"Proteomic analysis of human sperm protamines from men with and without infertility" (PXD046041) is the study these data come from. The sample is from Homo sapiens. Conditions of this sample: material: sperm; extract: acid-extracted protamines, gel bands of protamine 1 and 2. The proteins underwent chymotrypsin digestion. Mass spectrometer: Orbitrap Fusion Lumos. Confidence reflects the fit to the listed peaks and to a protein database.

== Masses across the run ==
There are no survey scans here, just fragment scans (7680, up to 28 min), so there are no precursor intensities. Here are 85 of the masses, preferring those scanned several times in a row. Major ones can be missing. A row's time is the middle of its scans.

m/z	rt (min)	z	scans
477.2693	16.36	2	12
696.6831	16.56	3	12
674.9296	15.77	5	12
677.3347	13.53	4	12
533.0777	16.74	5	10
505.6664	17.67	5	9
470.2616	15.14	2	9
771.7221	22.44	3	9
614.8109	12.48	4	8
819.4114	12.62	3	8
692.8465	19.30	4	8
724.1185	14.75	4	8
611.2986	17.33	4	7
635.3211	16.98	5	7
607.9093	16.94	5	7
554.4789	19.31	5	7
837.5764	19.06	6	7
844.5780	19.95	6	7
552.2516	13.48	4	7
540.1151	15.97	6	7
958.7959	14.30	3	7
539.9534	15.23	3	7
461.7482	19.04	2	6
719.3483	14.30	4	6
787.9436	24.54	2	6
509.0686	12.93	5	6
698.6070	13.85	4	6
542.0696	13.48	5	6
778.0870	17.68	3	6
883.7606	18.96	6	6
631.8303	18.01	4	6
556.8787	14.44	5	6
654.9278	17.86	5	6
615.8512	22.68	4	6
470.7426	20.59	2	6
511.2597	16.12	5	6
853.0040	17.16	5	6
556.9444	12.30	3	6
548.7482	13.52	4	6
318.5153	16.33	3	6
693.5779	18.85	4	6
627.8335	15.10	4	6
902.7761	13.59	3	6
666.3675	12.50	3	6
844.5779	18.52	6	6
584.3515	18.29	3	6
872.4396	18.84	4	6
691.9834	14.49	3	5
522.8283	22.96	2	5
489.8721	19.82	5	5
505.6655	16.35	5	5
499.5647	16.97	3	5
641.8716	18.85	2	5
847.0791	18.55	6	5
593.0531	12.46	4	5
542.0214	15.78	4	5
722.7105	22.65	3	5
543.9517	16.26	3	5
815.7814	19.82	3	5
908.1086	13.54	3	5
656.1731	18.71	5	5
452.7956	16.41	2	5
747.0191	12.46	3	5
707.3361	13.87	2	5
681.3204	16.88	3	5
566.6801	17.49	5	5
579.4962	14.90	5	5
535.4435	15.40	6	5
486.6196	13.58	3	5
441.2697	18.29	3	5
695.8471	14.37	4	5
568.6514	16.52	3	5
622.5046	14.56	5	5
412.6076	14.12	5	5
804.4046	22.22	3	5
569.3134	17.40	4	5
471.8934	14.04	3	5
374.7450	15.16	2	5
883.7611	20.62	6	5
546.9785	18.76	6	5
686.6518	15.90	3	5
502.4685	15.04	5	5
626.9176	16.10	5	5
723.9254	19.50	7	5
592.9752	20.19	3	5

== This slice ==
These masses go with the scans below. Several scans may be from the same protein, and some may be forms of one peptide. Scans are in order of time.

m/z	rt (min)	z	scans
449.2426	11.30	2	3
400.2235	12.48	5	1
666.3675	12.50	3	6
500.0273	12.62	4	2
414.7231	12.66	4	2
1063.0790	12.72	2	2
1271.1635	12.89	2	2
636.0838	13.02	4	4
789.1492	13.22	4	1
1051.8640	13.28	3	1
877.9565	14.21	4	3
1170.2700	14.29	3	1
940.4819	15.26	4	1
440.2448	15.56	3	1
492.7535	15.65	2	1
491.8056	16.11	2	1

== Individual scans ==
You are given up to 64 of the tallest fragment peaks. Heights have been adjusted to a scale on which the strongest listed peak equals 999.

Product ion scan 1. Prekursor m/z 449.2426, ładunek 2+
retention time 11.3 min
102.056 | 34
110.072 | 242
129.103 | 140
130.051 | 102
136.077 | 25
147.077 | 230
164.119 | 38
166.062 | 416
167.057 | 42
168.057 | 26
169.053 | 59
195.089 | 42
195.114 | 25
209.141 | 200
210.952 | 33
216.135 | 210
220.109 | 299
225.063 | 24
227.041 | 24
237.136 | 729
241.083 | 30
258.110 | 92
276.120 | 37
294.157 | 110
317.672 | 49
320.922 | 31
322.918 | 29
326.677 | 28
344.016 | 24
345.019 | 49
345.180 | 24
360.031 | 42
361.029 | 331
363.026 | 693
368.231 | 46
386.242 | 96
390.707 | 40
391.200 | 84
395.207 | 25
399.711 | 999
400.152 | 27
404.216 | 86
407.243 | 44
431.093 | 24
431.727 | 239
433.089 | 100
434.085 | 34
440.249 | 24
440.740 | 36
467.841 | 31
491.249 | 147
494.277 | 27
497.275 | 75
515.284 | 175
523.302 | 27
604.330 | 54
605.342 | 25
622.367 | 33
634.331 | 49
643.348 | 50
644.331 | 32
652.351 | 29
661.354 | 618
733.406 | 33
Call: VHGLSKEQ
Posterior probability: 99%
Matched peaks:
102.056 → imm E
110.072 → imm H
130.051 → y1-NH3+
147.077 → y1+
195.089 → int. HG
209.141 → a2+
216.135 → int. SK
237.136 → b2+
258.110 → y2-H2O+
276.120 → y2+
294.157 → b3+
345.180 → int. SKE
386.242 → int. GLSK
390.707 → y7-H2O++
391.200 → y7-NH3++
395.207 → int. HGLS
399.711 → y7++
404.216 → y3+
407.243 → b4+
491.249 → y4+
494.277 → b5+
604.330 → y5+
605.342 → b6-NH3+
622.367 → b6+
643.348 → y6-H2O+
644.331 → y6-NH3+
661.354 → y6+
733.406 → b7-H2O+

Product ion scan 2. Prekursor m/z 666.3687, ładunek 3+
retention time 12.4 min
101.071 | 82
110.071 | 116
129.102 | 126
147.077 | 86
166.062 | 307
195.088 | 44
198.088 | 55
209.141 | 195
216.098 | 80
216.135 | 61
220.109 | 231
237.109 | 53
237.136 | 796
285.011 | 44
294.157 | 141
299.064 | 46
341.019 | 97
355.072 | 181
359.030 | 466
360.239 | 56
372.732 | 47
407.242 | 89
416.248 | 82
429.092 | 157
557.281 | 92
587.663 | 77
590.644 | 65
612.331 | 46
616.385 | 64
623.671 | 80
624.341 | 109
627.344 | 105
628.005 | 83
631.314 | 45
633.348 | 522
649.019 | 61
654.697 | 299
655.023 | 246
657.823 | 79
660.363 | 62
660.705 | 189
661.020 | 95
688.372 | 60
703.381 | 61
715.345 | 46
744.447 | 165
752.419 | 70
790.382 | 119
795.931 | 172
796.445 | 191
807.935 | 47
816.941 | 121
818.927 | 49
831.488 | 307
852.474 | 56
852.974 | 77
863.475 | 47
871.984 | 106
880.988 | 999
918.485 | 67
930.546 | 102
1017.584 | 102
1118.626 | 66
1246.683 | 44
Compared with scan 1, the neutral mass is about 1099.61 Da heavier. The peaks in common include that scan's b2+, b3+ and b4+. Moved by the same mass: scan 1's y1+ to 1246.683 (y12+ here).
Call: VHGLSKEQTSVSGAQKGRK
Posterior probability: 99%
Matched peaks:
101.071 → imm Q
110.071 → imm H
129.102 → y1-H2O+
195.088 → int. HG
198.088 → int. SGA-H2O
209.141 → a2+
216.098 → int. SGA
216.135 → int. SK
237.136 → b2+
294.157 → b3+
360.239 → y3+
372.732 → y7++
407.242 → b4+
416.248 → y8++
587.663 → y17+++
616.385 → y5+
627.344 → b12++
633.348 → y18+++
660.363 → p-H2O+++
660.705 → p-NH3+++
688.372 → y13++
744.447 → y7+
752.419 → y14++
795.931 → y15++
796.445 → y15++ isotope
831.488 → y8+
852.474 → y16++
852.974 → y16++ isotope
871.984 → y17-H2O++
880.988 → y17++
930.546 → y9+
1017.584 → y10+
1118.626 → y11+
1246.683 → y12+

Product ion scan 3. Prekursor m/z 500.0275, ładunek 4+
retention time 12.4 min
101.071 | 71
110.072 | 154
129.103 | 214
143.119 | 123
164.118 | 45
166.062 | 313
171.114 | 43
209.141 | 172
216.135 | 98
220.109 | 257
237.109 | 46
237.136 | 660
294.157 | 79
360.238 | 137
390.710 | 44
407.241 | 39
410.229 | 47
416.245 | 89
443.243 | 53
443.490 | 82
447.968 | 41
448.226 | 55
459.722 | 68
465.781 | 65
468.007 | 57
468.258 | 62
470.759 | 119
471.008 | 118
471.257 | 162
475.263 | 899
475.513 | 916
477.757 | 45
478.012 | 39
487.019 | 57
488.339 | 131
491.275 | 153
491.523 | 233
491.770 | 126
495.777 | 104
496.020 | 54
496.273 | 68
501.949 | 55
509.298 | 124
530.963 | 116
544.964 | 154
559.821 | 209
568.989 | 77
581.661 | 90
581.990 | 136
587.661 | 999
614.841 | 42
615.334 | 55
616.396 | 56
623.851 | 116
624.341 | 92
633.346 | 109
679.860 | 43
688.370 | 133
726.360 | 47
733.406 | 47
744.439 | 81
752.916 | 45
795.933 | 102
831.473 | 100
The same neutral mass as scan 2, in a different charge state and at about the same time. The peaks in common include scan 2's y5+, y7+, y8+, y8++, y13++, y15++, y17+++ and y18+++.
Call: VHGLSKEQTSVSGAQKGRK
Posterior probability: 99%
Matched peaks:
101.071 → imm Q
110.072 → imm H
129.103 → y1-H2O+
143.119 → int. GL-CO
171.114 → int. GL
209.141 → a2+
216.135 → int. SK
237.136 → b2+
294.157 → b3+
360.238 → y3+
407.241 → b4+
416.245 → y8++
465.781 → y9++
475.263 → y18++++
475.513 → y18++++ isotope
488.339 → y4+
495.777 → p-NH3++++
496.020 → p-NH3++++ isotope
496.273 → p-NH3++++ 2nd isotope
501.949 → y14+++
509.298 → y10++
530.963 → y15+++
559.821 → y11++
587.661 → y17+++
614.841 → y12-H2O++
615.334 → y12-NH3++
616.396 → y5+
623.851 → y12++
633.346 → y18+++
679.860 → y13-NH3++
688.370 → y13++
733.406 → b7-H2O+
744.439 → y7+
795.933 → y15++
831.473 → y8+

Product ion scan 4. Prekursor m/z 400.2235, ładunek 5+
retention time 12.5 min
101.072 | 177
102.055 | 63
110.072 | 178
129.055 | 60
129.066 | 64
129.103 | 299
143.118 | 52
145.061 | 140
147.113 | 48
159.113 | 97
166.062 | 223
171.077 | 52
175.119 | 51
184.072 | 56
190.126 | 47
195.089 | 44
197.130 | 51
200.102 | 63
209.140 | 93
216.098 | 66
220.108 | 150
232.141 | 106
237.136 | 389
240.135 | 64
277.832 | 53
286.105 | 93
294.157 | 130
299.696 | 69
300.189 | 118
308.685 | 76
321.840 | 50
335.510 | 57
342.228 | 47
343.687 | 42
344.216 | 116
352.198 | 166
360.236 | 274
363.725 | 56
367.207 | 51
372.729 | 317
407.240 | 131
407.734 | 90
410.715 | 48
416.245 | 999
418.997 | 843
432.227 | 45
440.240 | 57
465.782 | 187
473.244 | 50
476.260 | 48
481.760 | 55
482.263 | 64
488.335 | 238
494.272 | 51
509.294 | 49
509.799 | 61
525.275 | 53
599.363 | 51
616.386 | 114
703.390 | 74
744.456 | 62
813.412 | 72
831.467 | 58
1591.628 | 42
The same neutral mass as scan 3, in a different charge state and at about the same time. Recurring here: that scan's b4+, y3+, y4+, y5+, y7+, y8++, y9++ and y10++.
Call: VHGLSKEQTSVSGAQKGRK
Posterior probability: 99%
Matched peaks:
101.072 → imm Q
102.055 → imm E
110.072 → imm H
129.066 → int. GA
129.103 → y1-H2O+
145.061 → int. SG
147.113 → y1+
195.089 → int. HG
200.102 → int. AQ
209.140 → a2+
216.098 → int. SGA
237.136 → b2+
277.832 → y8+++
294.157 → b3+
300.189 → y5-NH3++
342.228 → y3-H2O+
344.216 → y6++
360.236 → y3+
367.207 → b7-H2O++
372.729 → y7++
407.240 → b4+
407.734 → y8-NH3++
416.245 → y8++
440.240 → b8++
465.782 → y9++
473.244 → int. SKEQ
476.260 → b5-H2O+
481.760 → b9-H2O++
482.263 → b9-H2O++ isotope
488.335 → y4+
494.272 → b5+
509.294 → y10++
509.799 → y10++ isotope
525.275 → b10-H2O++
599.363 → y5-NH3+
616.386 → y5+
744.456 → y7+

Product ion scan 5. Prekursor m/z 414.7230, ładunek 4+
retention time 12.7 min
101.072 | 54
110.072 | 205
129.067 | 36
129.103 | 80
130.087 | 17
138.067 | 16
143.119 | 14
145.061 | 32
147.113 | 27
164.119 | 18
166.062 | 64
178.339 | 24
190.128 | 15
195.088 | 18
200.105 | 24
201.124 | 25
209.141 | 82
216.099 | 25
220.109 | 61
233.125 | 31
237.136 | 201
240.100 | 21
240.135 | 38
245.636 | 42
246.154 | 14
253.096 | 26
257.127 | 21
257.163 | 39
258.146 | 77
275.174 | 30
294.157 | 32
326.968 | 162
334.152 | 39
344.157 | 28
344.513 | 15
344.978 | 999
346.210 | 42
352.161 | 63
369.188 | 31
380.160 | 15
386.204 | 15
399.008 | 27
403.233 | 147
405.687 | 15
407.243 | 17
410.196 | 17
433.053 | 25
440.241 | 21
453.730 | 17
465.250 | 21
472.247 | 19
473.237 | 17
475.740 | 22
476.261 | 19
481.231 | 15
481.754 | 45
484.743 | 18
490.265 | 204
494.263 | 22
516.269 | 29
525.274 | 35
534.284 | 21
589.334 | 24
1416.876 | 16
Against scan 3, this peptide measures about 341.22 Da lighter. The peaks in common include scan 3's b2+, b3+ and b4+. Moved by the same mass, divided by the ion's charge: scan 3's y5+ to 275.174 (y2+ here), y8+ to 490.265 (y5+ here), y8++ to 245.636 (y5++ here).
Call: VHGLSKEQTSVSGAQK
Posterior probability: 99%
Matched peaks:
101.072 → imm Q
110.072 → imm H
129.103 → y1-H2O+
130.087 → y1-NH3+
147.113 → y1+
209.141 → a2+
216.099 → int. SGA
237.136 → b2+
245.636 → y5++
257.127 → int. GAQ
257.163 → y2-H2O+
258.146 → y2-NH3+
275.174 → y2+
294.157 → b3+
344.157 → int. SGAQ
346.210 → y3+
386.204 → y4-NH3+
403.233 → y4+
407.243 → b4+
440.241 → b8++
473.237 → y5-NH3+
476.261 → b5-H2O+
481.754 → b9-H2O++
490.265 → y5+
525.274 → b10-H2O++
534.284 → b10++
589.334 → y6+

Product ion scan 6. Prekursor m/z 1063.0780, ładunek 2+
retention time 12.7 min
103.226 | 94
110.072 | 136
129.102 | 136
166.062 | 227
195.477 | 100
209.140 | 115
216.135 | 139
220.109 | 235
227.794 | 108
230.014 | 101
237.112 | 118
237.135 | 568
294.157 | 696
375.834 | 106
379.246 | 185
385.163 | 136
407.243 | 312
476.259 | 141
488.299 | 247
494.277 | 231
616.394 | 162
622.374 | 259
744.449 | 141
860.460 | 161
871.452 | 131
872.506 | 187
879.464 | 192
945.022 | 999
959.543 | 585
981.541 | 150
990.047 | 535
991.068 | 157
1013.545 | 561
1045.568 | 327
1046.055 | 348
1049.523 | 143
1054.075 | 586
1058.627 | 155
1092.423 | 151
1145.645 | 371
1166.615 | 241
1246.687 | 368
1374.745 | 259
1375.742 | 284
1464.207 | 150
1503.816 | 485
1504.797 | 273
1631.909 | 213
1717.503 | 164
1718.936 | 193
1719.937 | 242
Compared with scan 2, this peptide measures about 128.06 Da heavier. Shared peaks include that scan's b2+, b3+ and b4+. Shifted by that mass: that scan's y3+ to 488.299 (y4+ here), y5+ to 744.449 (y6+ here), y7+ to 872.506 (y8+ here), y8+ to 959.543 (y9+ here), y9+ to 1058.627 (y10+ here).
Call: VHGLSKEQTSVSGAQKGRKQ
Posterior probability: 99%
Matched peaks:
110.072 → imm H
209.140 → a2+
216.135 → int. SK
237.135 → b2+
294.157 → b3+
379.246 → a4+
407.243 → b4+
476.259 → b5-H2O+
488.299 → y4+
494.277 → b5+
616.394 → y5+
622.374 → b6+
744.449 → y6+
872.506 → y8+
879.464 → b8+
945.022 → y18++
959.543 → y9+
981.541 → b19-NH3++
990.047 → b19++
1013.545 → y19++
1049.523 → b10-H2O+
1054.075 → p-H2O++
1058.627 → y10+
1145.645 → y11+
1166.615 → b11+
1246.687 → y12+
1374.745 → y13+
1375.742 → y13+ isotope
1503.816 → y14+
1504.797 → y14+ isotope
1631.909 → y15+
1718.936 → y16+
1719.937 → y16+ isotope

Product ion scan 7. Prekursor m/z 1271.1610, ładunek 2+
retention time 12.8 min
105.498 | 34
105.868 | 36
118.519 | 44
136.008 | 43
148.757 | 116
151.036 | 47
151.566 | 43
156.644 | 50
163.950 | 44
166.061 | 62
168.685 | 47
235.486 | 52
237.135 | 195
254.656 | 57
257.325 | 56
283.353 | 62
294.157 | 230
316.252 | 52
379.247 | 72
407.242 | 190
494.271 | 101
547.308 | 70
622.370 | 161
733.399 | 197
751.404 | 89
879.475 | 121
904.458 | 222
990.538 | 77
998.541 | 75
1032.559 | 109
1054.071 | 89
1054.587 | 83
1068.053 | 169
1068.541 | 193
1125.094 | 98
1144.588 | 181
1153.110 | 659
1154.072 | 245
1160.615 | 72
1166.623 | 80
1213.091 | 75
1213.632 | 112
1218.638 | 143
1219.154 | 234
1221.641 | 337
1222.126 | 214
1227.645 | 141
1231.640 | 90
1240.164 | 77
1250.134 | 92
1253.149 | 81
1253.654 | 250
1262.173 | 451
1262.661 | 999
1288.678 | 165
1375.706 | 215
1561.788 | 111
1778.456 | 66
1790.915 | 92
Against scan 6, the neutral mass is about 416.17 Da heavier. Shared peaks include that scan's b2+, b3+, b4+, b5+, b6+, b8+ and b11+. Moved by the same mass: that scan's y4+ to 904.458 (y9+ here), y5+ to 1032.559 (y10+ here), y6+ to 1160.615 (y11+ here), y8+ to 1288.678 (y13+ here), y9+ to 1375.706 (y14+ here).
Call: VHGLSKEQTSVSGAQKGRKQGGSQS
Posterior probability: 99%
Matched peaks:
237.135 → b2+
294.157 → b3+
379.247 → a4+
407.242 → b4+
494.271 → b5+
622.370 → b6+
733.399 → b7-H2O+
751.404 → b7+
879.475 → b8+
904.458 → y9+
1032.559 → y10+
1054.071 → b20++
1054.587 → b20++ isotope
1068.053 → y21++
1068.541 → y21++ isotope
1144.588 → y23-NH3++
1153.110 → y23++
1160.615 → y11+
1166.623 → b11+
1213.632 → y12-H2O+
1218.638 → b24++
1219.154 → b24++ isotope
1221.641 → y24++
1222.126 → y24++ isotope
1231.640 → y12+
1253.654 → b12+
1262.173 → p-H2O++
1262.661 → p-NH3++
1288.678 → y13+
1375.706 → y14+
1561.788 → y16+
1790.915 → y18+

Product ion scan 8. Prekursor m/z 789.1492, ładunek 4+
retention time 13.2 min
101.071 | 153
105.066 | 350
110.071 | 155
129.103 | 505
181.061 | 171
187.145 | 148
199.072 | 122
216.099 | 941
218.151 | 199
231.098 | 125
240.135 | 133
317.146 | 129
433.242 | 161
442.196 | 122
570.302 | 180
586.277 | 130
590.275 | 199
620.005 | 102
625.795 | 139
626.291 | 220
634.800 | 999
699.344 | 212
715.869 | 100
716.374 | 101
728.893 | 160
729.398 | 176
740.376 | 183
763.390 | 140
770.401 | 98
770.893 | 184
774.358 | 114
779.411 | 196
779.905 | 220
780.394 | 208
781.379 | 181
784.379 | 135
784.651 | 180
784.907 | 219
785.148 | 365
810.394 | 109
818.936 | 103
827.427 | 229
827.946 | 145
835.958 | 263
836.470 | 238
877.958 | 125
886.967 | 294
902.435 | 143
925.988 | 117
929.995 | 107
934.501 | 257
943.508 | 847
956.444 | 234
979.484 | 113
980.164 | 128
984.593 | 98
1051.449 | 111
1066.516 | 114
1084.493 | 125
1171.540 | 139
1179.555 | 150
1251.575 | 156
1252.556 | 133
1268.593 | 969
Call: SQTEEKAQGKSQKQITIPSQEQEHSQKA
Posterior probability: 99%
Matched peaks:
101.071 → imm Q
110.071 → imm H
199.072 → b2-NH3+
216.099 → b2+
218.151 → y2+
231.098 → int. TE
317.146 → b3+
433.242 → y4+
442.196 → int. PSQE
570.302 → y5+
586.277 → y10++
625.795 → y11-H2O++
626.291 → y11-NH3++
634.800 → y11++
699.344 → y6+
715.869 → b13++
716.374 → b13++ isotope
770.893 → b14-H2O++
774.358 → b7+
779.905 → b14++
780.394 → b14++ isotope
784.651 → p-H2O++++
784.907 → p-NH3++++
785.148 → p-NH3++++ isotope
810.394 → y7-NH3+
877.958 → b16-H2O++
886.967 → b16++
902.435 → b8+
934.501 → b17-H2O++
943.508 → b17++
956.444 → y8+
979.484 → b26+++
980.164 → y26+++
1066.516 → y9-H2O+
1084.493 → y9+
1171.540 → y10+
1251.575 → y11-NH3+
1268.593 → y11+

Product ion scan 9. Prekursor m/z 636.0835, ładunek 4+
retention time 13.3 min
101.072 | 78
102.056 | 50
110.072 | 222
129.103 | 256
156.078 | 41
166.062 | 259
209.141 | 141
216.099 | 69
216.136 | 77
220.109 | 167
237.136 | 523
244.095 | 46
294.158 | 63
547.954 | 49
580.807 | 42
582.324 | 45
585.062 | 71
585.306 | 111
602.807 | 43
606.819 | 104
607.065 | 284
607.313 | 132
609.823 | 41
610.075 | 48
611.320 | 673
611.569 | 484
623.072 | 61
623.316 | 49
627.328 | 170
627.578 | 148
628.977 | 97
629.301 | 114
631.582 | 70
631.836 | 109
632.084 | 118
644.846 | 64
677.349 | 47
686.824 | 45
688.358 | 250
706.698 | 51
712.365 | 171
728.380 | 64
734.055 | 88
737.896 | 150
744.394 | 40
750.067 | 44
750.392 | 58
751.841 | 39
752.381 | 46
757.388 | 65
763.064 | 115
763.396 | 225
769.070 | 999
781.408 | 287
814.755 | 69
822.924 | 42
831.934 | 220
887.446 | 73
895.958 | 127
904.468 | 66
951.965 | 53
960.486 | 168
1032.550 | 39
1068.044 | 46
Same neutral mass as scan 7, at another charge and at about the same time. Shared peaks include that scan's b2+, b3+, y9+, y10+ and y21++.
Call: VHGLSKEQTSVSGAQKGRKQGGSQS
Posterior probability: 99%
Matched peaks:
101.072 → imm Q
102.056 → imm E
110.072 → imm H
209.141 → a2+
216.099 → y2-H2O+
216.136 → int. SK
237.136 → b2+
294.158 → b3+
580.807 → y11++
607.313 → y12-H2O++
611.320 → y24++++
611.569 → y24++++ isotope
627.328 → b12++
631.582 → p-H2O++++
631.836 → p-NH3++++
632.084 → p-NH3++++ isotope
644.846 → y13++
688.358 → y14++
712.365 → y21+++
737.896 → y15++
750.067 → y22+++
750.392 → y22+++ isotope
769.070 → y23+++
781.408 → y16++
814.755 → y24+++
822.924 → y17-H2O++
831.934 → y17++
887.446 → y9-NH3+
895.958 → y18++
904.468 → y9+
951.965 → y19-NH3++
960.486 → y19++
1032.550 → y10+
1068.044 → y21++

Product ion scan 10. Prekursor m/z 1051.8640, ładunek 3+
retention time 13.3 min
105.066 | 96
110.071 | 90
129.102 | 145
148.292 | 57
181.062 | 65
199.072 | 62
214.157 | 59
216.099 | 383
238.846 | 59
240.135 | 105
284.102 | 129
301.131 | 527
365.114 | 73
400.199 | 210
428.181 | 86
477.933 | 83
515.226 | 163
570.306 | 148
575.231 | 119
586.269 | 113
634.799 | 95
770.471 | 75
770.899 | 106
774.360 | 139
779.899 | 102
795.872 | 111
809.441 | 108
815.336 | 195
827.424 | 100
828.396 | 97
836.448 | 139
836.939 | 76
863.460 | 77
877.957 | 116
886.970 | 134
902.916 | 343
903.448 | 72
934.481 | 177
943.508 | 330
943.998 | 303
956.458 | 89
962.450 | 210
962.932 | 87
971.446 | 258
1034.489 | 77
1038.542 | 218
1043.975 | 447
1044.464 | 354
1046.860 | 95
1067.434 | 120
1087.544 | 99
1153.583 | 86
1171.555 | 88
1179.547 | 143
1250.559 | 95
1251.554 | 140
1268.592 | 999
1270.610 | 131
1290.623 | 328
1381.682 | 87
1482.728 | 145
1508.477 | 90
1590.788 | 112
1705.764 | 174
The same neutral mass as scan 8, in a different charge state and at about the same time. Shared peaks include that scan's b16++, b17++, y5+, y8+, y10+, y10++, y11+ and y11++.
Call: SQTEEKAQGKSQKQITIPSQEQEHSQKA
Posterior probability: 90%
Matched peaks:
110.071 → imm H
199.072 → b2-NH3+
216.099 → b2+
428.181 → b4-H2O+
570.306 → y5+
575.231 → b5+
586.269 → y10++
634.799 → y11++
770.899 → b14-H2O++
774.360 → b7+
779.899 → b14++
827.424 → y7+
836.448 → b15++
836.939 → b15++ isotope
877.957 → b16-H2O++
886.970 → b16++
934.481 → b17-H2O++
943.508 → b17++
943.998 → b17++ isotope
956.458 → y8+
1087.544 → b10+
1171.555 → y10+
1250.559 → y11-H2O+
1251.554 → y11-NH3+
1268.592 → y11+
1381.682 → y12+
1482.728 → y13+

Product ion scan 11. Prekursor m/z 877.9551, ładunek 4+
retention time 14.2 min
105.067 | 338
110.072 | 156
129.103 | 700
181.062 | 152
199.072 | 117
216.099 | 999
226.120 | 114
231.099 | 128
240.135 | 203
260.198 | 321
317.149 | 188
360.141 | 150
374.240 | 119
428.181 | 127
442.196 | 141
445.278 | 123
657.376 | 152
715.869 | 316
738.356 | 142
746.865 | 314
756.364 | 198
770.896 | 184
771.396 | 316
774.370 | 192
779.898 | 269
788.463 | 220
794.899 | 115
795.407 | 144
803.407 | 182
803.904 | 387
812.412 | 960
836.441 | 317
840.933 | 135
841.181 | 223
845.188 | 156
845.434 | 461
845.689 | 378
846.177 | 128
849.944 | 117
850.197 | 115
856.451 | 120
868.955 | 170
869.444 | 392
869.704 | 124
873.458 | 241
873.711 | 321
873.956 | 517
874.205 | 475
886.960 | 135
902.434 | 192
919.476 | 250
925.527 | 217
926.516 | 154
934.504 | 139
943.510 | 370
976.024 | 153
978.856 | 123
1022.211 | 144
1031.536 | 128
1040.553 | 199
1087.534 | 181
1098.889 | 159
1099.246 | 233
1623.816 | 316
Relative to scan 10, the neutral mass is about 355.22 Da heavier. The peaks in common include scan 10's b2+, b7+, b10+, b14++, b15++, b16++ and b17++. Shifted by that mass, divided by the ion's charge: that scan's y5+ to 925.527 (y8+ here), y11+ to 1623.816 (y14+ here), y11++ to 812.412 (y14++ here).
Call: SQTEEKAQGKSQKQITIPSQEQEHSQKANKI
Posterior probability: 99%
Matched peaks:
110.072 → imm H
199.072 → b2-NH3+
216.099 → b2+
231.099 → int. TE
260.198 → y2+
317.149 → b3+
360.141 → int. TEE
374.240 → y3+
428.181 → b4-H2O+
442.196 → int. PSQE
445.278 → y4+
715.869 → b13++
756.364 → b7-H2O+
770.896 → b14-H2O++
771.396 → b14-NH3++
774.370 → b7+
779.898 → b14++
788.463 → y7+
803.407 → y14-H2O++
803.904 → y14-NH3++
812.412 → y14++
836.441 → b15++
868.955 → y15++
873.458 → p-H2O++++
873.711 → p-NH3++++
873.956 → p-NH3++++ isotope
874.205 → p-NH3++++ 2nd isotope
886.960 → b16++
902.434 → b8+
919.476 → y16++
925.527 → y8+
926.516 → y8+ isotope
934.504 → b17-H2O++
943.510 → b17++
976.024 → y17++
978.856 → y26+++
1031.536 → y18-NH3++
1087.534 → b10+
1623.816 → y14+

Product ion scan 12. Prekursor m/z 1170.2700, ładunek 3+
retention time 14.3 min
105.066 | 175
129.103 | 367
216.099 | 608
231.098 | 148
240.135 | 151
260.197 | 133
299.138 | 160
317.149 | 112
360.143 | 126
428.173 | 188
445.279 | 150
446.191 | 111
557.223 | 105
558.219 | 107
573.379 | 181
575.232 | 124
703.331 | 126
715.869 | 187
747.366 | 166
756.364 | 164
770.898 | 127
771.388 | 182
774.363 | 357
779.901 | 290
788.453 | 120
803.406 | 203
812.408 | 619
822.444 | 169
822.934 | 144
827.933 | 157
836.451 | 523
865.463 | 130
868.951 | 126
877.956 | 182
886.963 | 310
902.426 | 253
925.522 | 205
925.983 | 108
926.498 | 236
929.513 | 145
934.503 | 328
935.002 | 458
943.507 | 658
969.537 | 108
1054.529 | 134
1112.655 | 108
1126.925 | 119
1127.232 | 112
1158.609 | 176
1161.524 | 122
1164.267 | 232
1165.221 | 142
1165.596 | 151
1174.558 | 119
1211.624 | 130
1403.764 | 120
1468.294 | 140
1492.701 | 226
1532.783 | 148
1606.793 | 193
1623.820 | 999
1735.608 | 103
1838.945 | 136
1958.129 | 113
Same neutral mass as scan 11, at another charge and at about the same time. Shared peaks include that scan's b17++, y2+, y4+, y7+, y8+, y14+, y14++ and y15++.
Call: SQTEEKAQGKSQKQITIPSQEQEHSQKANKI
Posterior probability: 99%
Matched peaks:
216.099 → b2+
231.098 → int. TE
260.197 → y2+
299.138 → b3-H2O+
317.149 → b3+
360.143 → int. TEE
428.173 → b4-H2O+
445.279 → y4+
446.191 → b4+
557.223 → b5-H2O+
558.219 → b5-NH3+
573.379 → y5+
575.232 → b5+
703.331 → b6+
715.869 → b13++
756.364 → b7-H2O+
770.898 → b14-H2O++
771.388 → b14-NH3++
774.363 → b7+
779.901 → b14++
788.453 → y7+
803.406 → y14-H2O++
812.408 → y14++
827.933 → b15-NH3++
836.451 → b15++
868.951 → y15++
877.956 → b16-H2O++
886.963 → b16++
902.426 → b8+
925.522 → y8+
934.503 → b17-H2O++
935.002 → b17-NH3++
943.507 → b17++
1164.267 → p-H2O+++
1165.596 → y10-NH3+
1174.558 → b11+
1211.624 → y21++
1403.764 → y25++
1532.783 → b27++
1606.793 → y14-NH3+
1623.820 → y14+

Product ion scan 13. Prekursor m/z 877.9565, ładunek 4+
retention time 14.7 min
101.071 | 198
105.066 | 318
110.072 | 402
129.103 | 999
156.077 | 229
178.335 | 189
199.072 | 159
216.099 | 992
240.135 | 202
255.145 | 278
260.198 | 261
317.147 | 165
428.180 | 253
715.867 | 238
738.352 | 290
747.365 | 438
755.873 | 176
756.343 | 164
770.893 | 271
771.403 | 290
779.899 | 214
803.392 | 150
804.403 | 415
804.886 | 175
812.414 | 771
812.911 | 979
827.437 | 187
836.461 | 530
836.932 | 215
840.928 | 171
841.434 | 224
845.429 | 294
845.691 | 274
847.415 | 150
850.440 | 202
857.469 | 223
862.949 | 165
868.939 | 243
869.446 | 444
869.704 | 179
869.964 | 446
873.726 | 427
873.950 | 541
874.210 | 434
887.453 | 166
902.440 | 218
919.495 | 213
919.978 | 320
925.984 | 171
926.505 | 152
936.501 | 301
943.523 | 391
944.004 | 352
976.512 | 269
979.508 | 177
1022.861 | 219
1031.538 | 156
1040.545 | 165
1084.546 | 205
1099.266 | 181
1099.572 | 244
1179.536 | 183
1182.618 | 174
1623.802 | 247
The same precursor as scan 11 and at about the same time. Recurring here: that scan's b13++, b14++, b17++, y2+, y14+, y14++, y15++ and y16++.
Call: SQTEEKAQGKSQKQITIPSQEQEHSQKANKI
Posterior probability: 90%
Matched peaks:
101.071 → imm Q
110.072 → imm H
199.072 → b2-NH3+
216.099 → b2+
260.198 → y2+
317.147 → b3+
428.180 → b4-H2O+
715.867 → b13++
756.343 → b7-H2O+
770.893 → b14-H2O++
771.403 → b14-NH3++
779.899 → b14++
803.392 → y14-H2O++
812.414 → y14++
812.911 → y14++ isotope
827.437 → b15-H2O++
836.461 → b15++
868.939 → y15++
869.446 → y15++ isotope
873.726 → p-NH3++++
902.440 → b8+
919.495 → y16++
943.523 → b17++
979.508 → b26+++
1031.538 → y18-NH3++
1099.572 → b20++
1182.618 → y10+
1623.802 → y14+

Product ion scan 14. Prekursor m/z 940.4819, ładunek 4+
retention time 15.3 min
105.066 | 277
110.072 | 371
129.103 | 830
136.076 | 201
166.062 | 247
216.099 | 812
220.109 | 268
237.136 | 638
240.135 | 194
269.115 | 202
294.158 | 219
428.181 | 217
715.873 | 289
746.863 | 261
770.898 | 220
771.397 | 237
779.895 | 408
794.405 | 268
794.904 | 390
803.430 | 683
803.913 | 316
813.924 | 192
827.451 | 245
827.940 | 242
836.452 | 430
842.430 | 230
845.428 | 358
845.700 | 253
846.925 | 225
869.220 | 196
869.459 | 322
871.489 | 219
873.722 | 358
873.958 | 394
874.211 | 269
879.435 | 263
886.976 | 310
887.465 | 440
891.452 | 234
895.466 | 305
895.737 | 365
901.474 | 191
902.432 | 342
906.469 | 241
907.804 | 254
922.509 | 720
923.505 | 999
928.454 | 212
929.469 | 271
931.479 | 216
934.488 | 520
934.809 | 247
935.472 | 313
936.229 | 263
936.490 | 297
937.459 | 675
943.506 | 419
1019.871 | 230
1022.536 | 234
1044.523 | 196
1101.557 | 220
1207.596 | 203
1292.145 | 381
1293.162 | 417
Relative to scan 13, the neutral mass is about 250.10 Da heavier. Shared peaks include that scan's b2+, b8+, b13++, b14++, b15++ and b17++. Moved by the same mass, divided by the ion's charge: that scan's y14++ to 937.459 (y16++ here), y16++ to 1044.523 (y18++ here).
Call: SQTEEKAQGKSQKQITIPSQEQEHSQKANKISY
Posterior probability: 90%
Matched peaks:
110.072 → imm H
136.076 → imm Y
216.099 → b2+
269.115 → y2+
428.181 → b4-H2O+
715.873 → b13++
770.898 → b14-H2O++
771.397 → b14-NH3++
779.895 → b14++
827.451 → b15-H2O++
827.940 → b15-NH3++
836.452 → b15++
845.428 → y14++
886.976 → b16++
887.465 → b16++ isotope
891.452 → y23+++
902.432 → b8+
907.804 → b24+++
928.454 → y16-H2O++
934.488 → y8-NH3+
936.229 → p-NH3++++
936.490 → p-NH3++++ isotope
937.459 → y16++
943.506 → b17++
1044.523 → y18++
1293.162 → y22++

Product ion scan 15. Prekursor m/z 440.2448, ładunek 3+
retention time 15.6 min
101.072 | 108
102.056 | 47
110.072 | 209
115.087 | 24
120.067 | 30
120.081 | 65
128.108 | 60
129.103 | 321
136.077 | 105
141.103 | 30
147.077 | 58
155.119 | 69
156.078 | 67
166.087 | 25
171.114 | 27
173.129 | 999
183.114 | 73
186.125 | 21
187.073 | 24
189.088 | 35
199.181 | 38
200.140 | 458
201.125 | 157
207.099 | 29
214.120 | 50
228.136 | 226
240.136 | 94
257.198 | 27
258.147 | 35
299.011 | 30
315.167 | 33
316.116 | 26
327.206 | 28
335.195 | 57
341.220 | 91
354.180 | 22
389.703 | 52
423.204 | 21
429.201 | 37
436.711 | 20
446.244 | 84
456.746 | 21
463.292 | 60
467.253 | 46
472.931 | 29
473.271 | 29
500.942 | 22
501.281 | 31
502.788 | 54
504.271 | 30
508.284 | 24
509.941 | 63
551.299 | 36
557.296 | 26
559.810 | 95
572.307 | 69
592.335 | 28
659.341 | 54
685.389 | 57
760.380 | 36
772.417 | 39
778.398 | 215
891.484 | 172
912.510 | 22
Call: TVNLLGEEKKST
Posterior probability: 99%
Matched peaks:
102.056 → y1-H2O+
120.067 → y1+
171.114 → int. LG
173.129 → a2+
183.114 → b2-H2O+
186.125 → int. VN-CO
187.073 → int. GE
189.088 → y2-H2O+
200.140 → int. NL-CO
201.125 → b2+
207.099 → y2+
214.120 → int. VN
228.136 → int. NL
240.136 → int. EK-H2O
257.198 → int. KK
258.147 → int. EK
315.167 → b3+
316.116 → int. GEE
327.206 → int. VNL
335.195 → y3+
341.220 → int. NLL
389.703 → y7++
429.201 → int. LGEE
446.244 → y8++
463.292 → y4+
473.271 → int. EKKS
502.788 → y9++
551.299 → y10-NH3++
559.810 → y10++
592.335 → y5+
778.398 → y7+
891.484 → y8+

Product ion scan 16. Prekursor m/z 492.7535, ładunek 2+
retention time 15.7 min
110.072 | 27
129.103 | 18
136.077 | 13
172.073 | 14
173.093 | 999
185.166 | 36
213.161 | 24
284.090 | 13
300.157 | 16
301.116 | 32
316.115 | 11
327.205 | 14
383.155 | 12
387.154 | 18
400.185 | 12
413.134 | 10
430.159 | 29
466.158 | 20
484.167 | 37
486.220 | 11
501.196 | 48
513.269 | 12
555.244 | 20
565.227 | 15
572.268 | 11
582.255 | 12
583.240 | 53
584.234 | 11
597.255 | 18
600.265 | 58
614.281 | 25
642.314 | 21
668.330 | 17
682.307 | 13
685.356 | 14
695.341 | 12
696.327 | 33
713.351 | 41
Call: IVNGEEAVPG
Posterior probability: 90%
Matched peaks:
172.073 → int. NG
173.093 → y2+
185.166 → a2+
213.161 → b2+
300.157 → int. EAV
301.116 → int. NGE
316.115 → int. GEE
327.205 → b3+
387.154 → int. GEEA
400.185 → int. VNGE
430.159 → int. NGEE
513.269 → b5+
642.314 → b6+
685.356 → a7+
695.341 → b7-H2O+
696.327 → b7-NH3+
713.351 → b7+

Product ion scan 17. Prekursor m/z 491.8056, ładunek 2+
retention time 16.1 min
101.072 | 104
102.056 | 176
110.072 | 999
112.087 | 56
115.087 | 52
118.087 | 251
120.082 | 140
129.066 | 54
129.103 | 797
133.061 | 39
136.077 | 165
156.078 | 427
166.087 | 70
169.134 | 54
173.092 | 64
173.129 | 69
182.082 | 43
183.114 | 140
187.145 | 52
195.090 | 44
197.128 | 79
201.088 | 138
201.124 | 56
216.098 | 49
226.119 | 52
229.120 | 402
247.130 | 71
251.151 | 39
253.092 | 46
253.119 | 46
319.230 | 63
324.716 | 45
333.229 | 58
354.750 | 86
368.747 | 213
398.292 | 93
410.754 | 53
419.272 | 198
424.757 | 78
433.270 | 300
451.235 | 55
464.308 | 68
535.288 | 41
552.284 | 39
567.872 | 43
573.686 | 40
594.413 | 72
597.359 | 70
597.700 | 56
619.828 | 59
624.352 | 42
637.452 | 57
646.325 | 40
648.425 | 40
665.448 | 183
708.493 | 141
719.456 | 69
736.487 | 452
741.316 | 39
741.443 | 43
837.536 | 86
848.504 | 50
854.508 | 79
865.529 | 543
Call: KLRPVAAEV
Posterior probability: 99%
Matched peaks:
102.056 → imm E
112.087 → imm R-NH3
118.087 → y1+
229.120 → y2-H2O+
247.130 → y2+
324.716 → b6-NH3++
333.229 → b6++
368.747 → b7++
398.292 → b3+
424.757 → b8-NH3++
433.270 → b8++
594.413 → b5+
637.452 → a6+
648.425 → b6-NH3+
665.448 → b6+
708.493 → a7+
719.456 → b7-NH3+
736.487 → b7+
837.536 → a8+
848.504 → b8-NH3+
854.508 → y8+
865.529 → b8+

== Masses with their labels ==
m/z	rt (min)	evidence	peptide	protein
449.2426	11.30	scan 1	VHGLSKEQ	SEMG1 (or a close relative)
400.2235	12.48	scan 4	VHGLSKEQTSVSGAQKGRK	SEMG1
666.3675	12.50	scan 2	VHGLSKEQTSVSGAQKGRK	SEMG1
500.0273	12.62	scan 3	VHGLSKEQTSVSGAQKGRK	SEMG1
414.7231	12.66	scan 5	VHGLSKEQTSVSGAQK	SEMG1
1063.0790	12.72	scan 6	VHGLSKEQTSVSGAQKGRKQ	SEMG1
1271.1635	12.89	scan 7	VHGLSKEQTSVSGAQKGRKQGGSQS	SEMG1
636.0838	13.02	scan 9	VHGLSKEQTSVSGAQKGRKQGGSQS	SEMG1
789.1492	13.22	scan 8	SQTEEKAQGKSQKQITIPSQEQEHSQKA	SEMG1
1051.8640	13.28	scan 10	SQTEEKAQGKSQKQITIPSQEQEHSQKA	SEMG1
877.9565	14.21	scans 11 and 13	SQTEEKAQGKSQKQITIPSQEQEHSQKANKI	SEMG1
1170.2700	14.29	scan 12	SQTEEKAQGKSQKQITIPSQEQEHSQKANKI	SEMG1
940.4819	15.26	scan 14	SQTEEKAQGKSQKQITIPSQEQEHSQKANKISY	SEMG1
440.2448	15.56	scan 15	TVNLLGEEKKST	REEP5
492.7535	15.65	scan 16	IVNGEEAVPG	-
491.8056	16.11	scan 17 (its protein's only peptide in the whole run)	KLRPVAAEV	LTF (rests on one peptide)

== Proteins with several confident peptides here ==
- Scans 1, 2, 3, 4, 5, 6, 7, 8, 9, 10, 11, 12, 13 and 14: 8 peptides of Semenogelin-1 (SEMG1, P04279). These scans cover residues 168-192 and 316-348 of its 462 residues. 1 of the peptides could also come from a close relative.